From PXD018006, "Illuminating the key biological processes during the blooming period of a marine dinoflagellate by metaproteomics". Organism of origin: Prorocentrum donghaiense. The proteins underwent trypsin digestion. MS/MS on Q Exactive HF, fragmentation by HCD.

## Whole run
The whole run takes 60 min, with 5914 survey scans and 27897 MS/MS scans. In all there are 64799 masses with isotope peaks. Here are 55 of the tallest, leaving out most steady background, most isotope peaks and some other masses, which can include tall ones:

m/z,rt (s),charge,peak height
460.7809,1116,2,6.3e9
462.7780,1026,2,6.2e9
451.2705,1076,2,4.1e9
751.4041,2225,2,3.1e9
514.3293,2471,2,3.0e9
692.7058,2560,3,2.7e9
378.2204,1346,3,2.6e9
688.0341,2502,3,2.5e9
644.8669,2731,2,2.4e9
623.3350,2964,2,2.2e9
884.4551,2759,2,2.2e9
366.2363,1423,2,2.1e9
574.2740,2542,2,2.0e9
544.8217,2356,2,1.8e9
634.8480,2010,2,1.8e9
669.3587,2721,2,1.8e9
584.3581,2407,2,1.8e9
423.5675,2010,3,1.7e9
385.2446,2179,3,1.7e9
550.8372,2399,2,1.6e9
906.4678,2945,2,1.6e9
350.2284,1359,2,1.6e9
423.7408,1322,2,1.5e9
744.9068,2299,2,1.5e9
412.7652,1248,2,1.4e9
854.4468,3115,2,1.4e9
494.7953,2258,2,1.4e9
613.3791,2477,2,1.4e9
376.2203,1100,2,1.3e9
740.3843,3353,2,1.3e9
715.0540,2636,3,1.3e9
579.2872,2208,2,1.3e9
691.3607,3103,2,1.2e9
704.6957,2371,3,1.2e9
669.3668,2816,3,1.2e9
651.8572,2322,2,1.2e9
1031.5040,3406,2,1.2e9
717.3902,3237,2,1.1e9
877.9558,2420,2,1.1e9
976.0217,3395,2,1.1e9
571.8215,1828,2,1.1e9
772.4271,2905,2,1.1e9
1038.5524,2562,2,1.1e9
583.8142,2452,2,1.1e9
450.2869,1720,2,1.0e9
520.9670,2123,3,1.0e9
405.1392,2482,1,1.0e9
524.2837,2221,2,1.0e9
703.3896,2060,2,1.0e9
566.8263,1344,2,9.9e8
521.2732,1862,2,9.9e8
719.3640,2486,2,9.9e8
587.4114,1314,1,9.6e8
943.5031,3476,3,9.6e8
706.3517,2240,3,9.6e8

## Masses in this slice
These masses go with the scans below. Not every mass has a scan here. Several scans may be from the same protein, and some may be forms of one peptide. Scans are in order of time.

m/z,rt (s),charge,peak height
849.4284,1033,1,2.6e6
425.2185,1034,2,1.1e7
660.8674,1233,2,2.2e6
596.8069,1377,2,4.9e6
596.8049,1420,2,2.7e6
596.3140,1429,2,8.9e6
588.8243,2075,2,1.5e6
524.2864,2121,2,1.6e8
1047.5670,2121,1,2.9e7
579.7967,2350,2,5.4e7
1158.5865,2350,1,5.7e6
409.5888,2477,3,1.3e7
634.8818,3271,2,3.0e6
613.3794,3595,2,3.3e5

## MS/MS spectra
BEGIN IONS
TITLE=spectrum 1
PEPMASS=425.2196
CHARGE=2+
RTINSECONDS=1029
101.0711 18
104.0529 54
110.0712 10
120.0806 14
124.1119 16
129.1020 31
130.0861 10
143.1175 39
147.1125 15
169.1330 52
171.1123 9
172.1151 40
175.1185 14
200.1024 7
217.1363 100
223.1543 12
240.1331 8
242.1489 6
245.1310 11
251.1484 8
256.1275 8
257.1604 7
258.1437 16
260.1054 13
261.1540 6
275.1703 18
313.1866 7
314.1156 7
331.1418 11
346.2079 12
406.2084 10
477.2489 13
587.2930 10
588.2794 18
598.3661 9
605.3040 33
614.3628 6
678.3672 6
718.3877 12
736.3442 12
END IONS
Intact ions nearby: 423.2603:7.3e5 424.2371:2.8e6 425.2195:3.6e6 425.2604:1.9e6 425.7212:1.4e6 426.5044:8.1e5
Shortlist: {"MLQAMQK": "99%"}
From: Uncharacterized protein (PCOR1329_LOCUS33872, A0ABN9SYR4, Prorocentrum cordatum)
Assignments:
217.1363	a2
104.0529	imm M
605.3040	y5
129.1020	y1-H2O
588.2794	y5-NH3
275.1703	y2
101.0711	imm Q
258.1437	y2-NH3
147.1125	y1
477.2489	y4
260.1054	int. MQ
718.3877	y6
331.1418	int. QAM
245.1310	b2
130.0861	y1-NH3
406.2084	y3
257.1604	y2-H2O
200.1024	int. QA
313.1866	int. LQA
242.1489	int. LQ

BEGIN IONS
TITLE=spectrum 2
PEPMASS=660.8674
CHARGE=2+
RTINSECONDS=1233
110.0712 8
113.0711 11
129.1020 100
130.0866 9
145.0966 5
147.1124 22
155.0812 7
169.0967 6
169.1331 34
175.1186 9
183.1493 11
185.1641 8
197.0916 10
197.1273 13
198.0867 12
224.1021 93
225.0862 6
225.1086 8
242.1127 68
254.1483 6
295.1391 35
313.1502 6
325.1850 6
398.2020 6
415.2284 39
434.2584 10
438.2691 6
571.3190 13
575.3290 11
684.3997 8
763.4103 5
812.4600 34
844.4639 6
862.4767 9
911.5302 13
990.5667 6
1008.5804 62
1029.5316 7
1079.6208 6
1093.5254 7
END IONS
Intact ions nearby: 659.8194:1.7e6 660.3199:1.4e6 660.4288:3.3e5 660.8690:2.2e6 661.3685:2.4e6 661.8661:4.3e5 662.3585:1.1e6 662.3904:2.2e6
Shortlist: unknown

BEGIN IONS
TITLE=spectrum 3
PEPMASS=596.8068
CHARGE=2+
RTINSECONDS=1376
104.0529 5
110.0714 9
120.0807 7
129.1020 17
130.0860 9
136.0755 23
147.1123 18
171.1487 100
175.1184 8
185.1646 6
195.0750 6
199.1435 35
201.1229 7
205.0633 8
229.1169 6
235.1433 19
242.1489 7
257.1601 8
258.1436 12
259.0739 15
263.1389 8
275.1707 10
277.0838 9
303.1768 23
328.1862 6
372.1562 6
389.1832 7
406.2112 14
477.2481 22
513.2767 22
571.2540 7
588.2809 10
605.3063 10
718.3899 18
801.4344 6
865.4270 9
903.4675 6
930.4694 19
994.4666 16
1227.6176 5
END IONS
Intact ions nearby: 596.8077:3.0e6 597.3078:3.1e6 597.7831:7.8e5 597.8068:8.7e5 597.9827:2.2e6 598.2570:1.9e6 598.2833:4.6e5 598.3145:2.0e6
Against scan 1, this peptide measures about 343.17 Da heavier. The peaks in common include that scan's y1, y2, y3, y4, y5 and y6.
Shortlist: {"VVQ[+0.9840]M[+15.9949]LQAMQK": "99%"}
From: Uncharacterized protein (PCOR1329_LOCUS33872, A0ABN9SYR4, Prorocentrum cordatum)
Assignments:
171.1487	a2
199.1435	b2
477.2481	y4
930.4694	y8-CH4SO
718.3899	y6
147.1123	y1
129.1020	y1-H2O
994.4666	y8
406.2112	y3
258.1436	y2-NH3
588.2809	y5-NH3
275.1707	y2
605.3063	y5
277.0838	int. Q[+0.9840]M[+15.9949]
130.0860	y1-NH3
865.4270	y7
257.1601	y2-H2O
242.1489	int. LQ
201.1229	int. VQ[+0.9840]-CO
389.1832	y3-NH3
328.1862	b3
229.1169	int. VQ[+0.9840]
104.0529	imm M

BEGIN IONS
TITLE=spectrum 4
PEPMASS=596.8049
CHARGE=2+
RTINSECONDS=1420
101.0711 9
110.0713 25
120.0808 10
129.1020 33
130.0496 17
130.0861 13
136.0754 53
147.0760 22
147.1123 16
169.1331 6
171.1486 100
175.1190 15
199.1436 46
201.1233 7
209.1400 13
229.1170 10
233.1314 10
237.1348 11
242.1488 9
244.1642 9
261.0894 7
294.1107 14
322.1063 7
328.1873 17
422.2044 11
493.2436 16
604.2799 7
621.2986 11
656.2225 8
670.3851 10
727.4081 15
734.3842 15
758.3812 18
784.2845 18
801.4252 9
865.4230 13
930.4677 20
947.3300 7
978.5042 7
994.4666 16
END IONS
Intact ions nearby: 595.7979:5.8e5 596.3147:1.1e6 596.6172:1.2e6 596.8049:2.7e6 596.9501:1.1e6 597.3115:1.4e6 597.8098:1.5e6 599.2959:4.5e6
Same precursor as scan 3. A modification may sit on another residue here, which would move the fragments between the two sites. Recurring here: scan 3's b2, b3, y1, y7 and y8.
Shortlist: {"VVQ[+0.9840]MLQAM[+15.9949]QK": "99%"}
From: Uncharacterized protein (PCOR1329_LOCUS33872, A0ABN9SYR4, Prorocentrum cordatum)
Assignments:
171.1486	a2
199.1436	b2
129.1020	y1-H2O
930.4677	y8-CH4SO
328.1873	b3
994.4666	y8
147.1123	y1
493.2436	y4
734.3842	y6
130.0861	y1-NH3
865.4230	y7
621.2986	y5
422.2044	y3
229.1170	int. VQ[+0.9840]
670.3851	y6-CH4SO
801.4252	y7-CH4SO
242.1488	int. LQ
101.0711	imm Q
201.1233	int. VQ[+0.9840]-CO
604.2799	y5-NH3
261.0894	int. Q[+0.9840]M

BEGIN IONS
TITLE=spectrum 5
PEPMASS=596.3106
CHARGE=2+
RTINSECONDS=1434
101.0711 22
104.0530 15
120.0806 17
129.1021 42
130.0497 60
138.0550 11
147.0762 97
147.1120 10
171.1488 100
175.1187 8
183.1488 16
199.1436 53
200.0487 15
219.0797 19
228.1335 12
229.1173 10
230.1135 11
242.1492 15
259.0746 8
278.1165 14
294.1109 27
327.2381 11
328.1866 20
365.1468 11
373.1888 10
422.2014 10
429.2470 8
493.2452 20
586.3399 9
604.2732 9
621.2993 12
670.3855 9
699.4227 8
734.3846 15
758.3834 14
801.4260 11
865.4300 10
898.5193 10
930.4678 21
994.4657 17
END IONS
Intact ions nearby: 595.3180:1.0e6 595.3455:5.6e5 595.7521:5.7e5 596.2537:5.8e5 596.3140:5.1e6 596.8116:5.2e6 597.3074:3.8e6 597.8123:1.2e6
Compared with scan 4, the neutral mass is about 0.99 Da lighter. Shared peaks include that scan's b2, y1, y3, y4, y5, y6 and y7.
Shortlist: {"VVQMLQAM[+15.9949]QK": "90%"}
From: Uncharacterized protein (PCOR1329_LOCUS33872, A0ABN9SYR4, Prorocentrum cordatum)
Assignments:
171.1488	a2
199.1436	b2
129.1021	y1-H2O
101.0711	imm Q
493.2452	y4
734.3846	y6
104.0530	imm M
621.2993	y5
801.4260	y7-CH4SO
865.4300	y7
422.2014	y3
373.1888	int. QML
147.1120	y1
604.2732	y5-NH3
670.3855	y6-CH4SO
429.2470	y4-CH4SO

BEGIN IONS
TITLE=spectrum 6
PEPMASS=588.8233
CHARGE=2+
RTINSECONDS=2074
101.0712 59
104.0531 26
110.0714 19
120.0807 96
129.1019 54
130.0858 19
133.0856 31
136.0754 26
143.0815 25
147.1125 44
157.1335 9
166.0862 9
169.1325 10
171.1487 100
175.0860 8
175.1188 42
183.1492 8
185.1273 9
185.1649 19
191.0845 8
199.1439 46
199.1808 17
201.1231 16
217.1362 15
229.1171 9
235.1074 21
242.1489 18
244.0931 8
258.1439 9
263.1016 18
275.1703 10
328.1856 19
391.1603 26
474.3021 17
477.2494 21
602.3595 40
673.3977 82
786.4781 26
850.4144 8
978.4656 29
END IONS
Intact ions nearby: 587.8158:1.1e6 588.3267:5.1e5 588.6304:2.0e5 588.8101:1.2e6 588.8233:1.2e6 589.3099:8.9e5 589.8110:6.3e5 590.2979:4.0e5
Shortlist: {"VVQ[+0.9840]MLQAMQK": "35%", "VVQMLQ[+0.9840]AMQK": "15%", "VVQMLQAMQK at M+1": "10%", "something unlisted": "40%"}
From: Uncharacterized protein (PCOR1329_LOCUS33872, A0ABN9SYR4, Prorocentrum cordatum), if the peptide is right
Assignments under the best match:
171.1487	a2
101.0712	imm Q
129.1019	y1-H2O
199.1439	b2
147.1125	y1
978.4656	y8
104.0531	imm M
477.2494	y4
130.0858	y1-NH3
328.1856	b3
275.1703	y2
258.1439	y2-NH3

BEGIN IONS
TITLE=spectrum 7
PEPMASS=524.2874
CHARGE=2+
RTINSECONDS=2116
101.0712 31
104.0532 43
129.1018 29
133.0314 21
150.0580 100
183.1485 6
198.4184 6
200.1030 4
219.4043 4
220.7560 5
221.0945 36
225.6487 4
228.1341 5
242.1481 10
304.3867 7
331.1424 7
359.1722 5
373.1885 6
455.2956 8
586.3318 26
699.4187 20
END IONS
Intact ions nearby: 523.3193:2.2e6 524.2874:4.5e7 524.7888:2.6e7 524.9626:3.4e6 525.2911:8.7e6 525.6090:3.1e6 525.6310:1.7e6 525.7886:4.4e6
Shortlist: {"KVVQMLQAM": "99%"}
From: Uncharacterized protein (PCOR1329_LOCUS33872, A0ABN9SYR4, Prorocentrum cordatum)
Assignments:
150.0580	y1
104.0532	imm M
221.0945	y2
101.0712	imm Q
586.3318	b5
699.4187	b6
242.1481	int. LQ
455.2956	b4
331.1424	y3-H2O
373.1885	int. QML
359.1722	int. VQM
228.1341	int. VQ
200.1030	int. QA

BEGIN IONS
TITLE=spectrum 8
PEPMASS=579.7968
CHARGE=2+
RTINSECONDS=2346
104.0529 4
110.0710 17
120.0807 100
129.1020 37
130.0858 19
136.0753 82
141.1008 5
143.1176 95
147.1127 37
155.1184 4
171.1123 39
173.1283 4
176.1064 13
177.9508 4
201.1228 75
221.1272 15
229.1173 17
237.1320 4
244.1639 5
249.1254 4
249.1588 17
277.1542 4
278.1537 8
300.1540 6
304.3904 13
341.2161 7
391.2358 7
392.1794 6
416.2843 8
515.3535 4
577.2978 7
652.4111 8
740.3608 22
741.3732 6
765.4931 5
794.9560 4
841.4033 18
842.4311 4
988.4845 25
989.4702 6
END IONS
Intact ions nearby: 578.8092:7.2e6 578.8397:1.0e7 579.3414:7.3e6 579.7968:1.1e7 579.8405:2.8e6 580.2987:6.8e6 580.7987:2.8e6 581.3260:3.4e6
Shortlist: {"AVFTYGELMK": "99%"}
From: Uncharacterized protein (PCOR1329_LOCUS33872, A0ABN9SYR4, Prorocentrum cordatum)
Assignments:
120.0807	imm F
143.1176	a2
136.0753	imm Y
171.1123	b2
129.1020	y1-H2O
147.1127	y1
988.4845	y8
740.3608	y6
130.0858	y1-NH3
841.4033	y7
278.1537	y2
577.2978	y5
391.2358	y3
300.1540	int. GEL
104.0529	imm M

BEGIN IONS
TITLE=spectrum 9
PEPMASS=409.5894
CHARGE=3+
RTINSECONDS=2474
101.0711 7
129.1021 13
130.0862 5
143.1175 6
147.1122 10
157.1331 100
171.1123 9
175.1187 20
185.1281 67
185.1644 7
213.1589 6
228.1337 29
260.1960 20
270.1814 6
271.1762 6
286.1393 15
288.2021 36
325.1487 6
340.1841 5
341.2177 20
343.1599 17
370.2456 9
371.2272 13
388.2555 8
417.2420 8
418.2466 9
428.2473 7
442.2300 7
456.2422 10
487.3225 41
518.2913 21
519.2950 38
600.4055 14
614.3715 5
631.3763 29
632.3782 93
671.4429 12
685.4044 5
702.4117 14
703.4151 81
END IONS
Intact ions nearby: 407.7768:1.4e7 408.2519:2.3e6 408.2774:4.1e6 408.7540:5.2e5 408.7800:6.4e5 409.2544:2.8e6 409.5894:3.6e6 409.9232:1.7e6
Shortlist: {"IGDLGVAIVQIK at M+1": "99%"}
From: Uncharacterized protein (PCOR1329_LOCUS33872, A0ABN9SYR4, Prorocentrum cordatum)
Assignments:
487.3225	y4
260.1960	y2
286.1393	b3
600.4055	y5
371.2272	y3-NH3
129.1021	y1-H2O
671.4429	y6
456.2422	b5
147.1122	y1
370.2456	y3-H2O
171.1123	b2
388.2555	y3
428.2473	a5
101.0711	imm Q
143.1175	a2
130.0862	y1-NH3

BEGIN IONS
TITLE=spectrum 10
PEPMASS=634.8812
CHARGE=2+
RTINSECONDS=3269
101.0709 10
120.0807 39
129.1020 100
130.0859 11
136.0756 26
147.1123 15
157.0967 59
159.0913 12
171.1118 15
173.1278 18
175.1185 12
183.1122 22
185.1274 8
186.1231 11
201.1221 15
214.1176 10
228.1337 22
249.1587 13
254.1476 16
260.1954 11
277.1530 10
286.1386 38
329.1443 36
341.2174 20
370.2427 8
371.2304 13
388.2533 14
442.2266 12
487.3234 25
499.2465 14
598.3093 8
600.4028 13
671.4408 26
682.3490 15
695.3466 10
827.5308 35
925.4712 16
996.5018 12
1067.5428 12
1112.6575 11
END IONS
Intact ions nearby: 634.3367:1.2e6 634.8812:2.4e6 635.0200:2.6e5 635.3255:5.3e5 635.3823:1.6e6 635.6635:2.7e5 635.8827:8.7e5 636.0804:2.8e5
Shortlist: {"[+43.0058]-IGDLGVAIVQIK": "90%"}
From: Uncharacterized protein (PCOR1329_LOCUS33872, A0ABN9SYR4, Prorocentrum cordatum)
Assignments:
129.1020	a1
157.0967	b1
286.1386	int. GDL
329.1443	b3
827.5308	y8
671.4408	y6
487.3234	y4
228.1337	int. VQ
341.2174	int. IVQ
171.1118	int. LG
147.1123	y1
388.2533	y3
499.2465	b5
600.4028	y5
371.2304	y3-NH3
442.2266	b4
260.1954	y2
1112.6575	y11
130.0859	y1-NH3
186.1231	a2
101.0709	imm Q
214.1176	b2
185.1274	int. AI
370.2427	y3-H2O
598.3093	b6

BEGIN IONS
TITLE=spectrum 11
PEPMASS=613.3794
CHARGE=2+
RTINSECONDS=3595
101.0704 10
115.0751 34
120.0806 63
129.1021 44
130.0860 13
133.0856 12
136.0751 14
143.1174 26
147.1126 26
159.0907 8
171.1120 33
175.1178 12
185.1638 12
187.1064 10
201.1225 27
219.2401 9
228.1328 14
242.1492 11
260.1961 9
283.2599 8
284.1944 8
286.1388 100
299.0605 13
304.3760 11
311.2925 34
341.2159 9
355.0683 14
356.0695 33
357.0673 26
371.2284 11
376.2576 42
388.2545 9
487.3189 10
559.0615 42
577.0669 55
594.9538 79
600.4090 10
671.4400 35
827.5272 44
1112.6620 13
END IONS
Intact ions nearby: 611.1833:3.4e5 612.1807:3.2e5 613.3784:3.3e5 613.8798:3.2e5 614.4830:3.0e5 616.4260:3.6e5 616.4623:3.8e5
Against scan 10, the neutral mass is about 43.00 Da lighter. Recurring here: that scan's y1, y2, y3, y4, y5, y6, y8 and y11. Moved by the same mass: scan 10's b2 to 171.1120, b3 to 286.1388.
Shortlist: {"IGDLGVAIVQIK": "99%"}
From: Uncharacterized protein (PCOR1329_LOCUS33872, A0ABN9SYR4, Prorocentrum cordatum)
Assignments:
286.1388	b3
129.1021	y1-H2O
827.5272	y8
671.4400	y6
171.1120	b2
147.1126	y1
143.1174	a2
228.1328	int. GVA
130.0860	y1-NH3
1112.6620	y11
371.2284	y3-NH3
487.3189	y4
101.0704	imm Q
600.4090	y5
388.2545	y3
341.2159	int. IVQ
260.1961	y2
284.1944	int. VAI

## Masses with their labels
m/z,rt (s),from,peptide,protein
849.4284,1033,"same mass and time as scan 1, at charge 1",MLQAMQK,Uncharacterized protein (A0ABN9SYR4)
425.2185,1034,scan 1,MLQAMQK,Uncharacterized protein (A0ABN9SYR4)
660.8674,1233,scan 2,unknown,-
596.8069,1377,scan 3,VVQ[+0.9840]M[+15.9949]LQAMQK,Uncharacterized protein (A0ABN9SYR4)
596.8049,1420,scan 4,VVQ[+0.9840]MLQAM[+15.9949]QK,Uncharacterized protein (A0ABN9SYR4)
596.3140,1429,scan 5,VVQMLQAM[+15.9949]QK,Uncharacterized protein (A0ABN9SYR4)
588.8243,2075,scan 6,VVQ[+0.9840]MLQAMQK (only a guess),"Uncharacterized protein (A0ABN9SYR4), if the peptide is right"
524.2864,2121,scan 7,KVVQMLQAM,Uncharacterized protein (A0ABN9SYR4)
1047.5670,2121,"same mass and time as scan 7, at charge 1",KVVQMLQAM,Uncharacterized protein (A0ABN9SYR4)
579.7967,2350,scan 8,AVFTYGELMK,Uncharacterized protein (A0ABN9SYR4)
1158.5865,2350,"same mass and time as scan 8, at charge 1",AVFTYGELMK,Uncharacterized protein (A0ABN9SYR4)
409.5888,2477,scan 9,IGDLGVAIVQIK at M+1,Uncharacterized protein (A0ABN9SYR4)
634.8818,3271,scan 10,[+43.0058]-IGDLGVAIVQIK,Uncharacterized protein (A0ABN9SYR4)
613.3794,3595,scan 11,IGDLGVAIVQIK,Uncharacterized protein (A0ABN9SYR4)

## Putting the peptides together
- Scans 1, 3, 4, 5, 7, 8, 9, 10 and 11: 5 peptides of Uncharacterized protein (PCOR1329_LOCUS33872, A0ABN9SYR4, Prorocentrum cordatum). These scans cover residues 62-72, 262-271 and 291-302 of its 757 residues. Scan 6 may belong here too.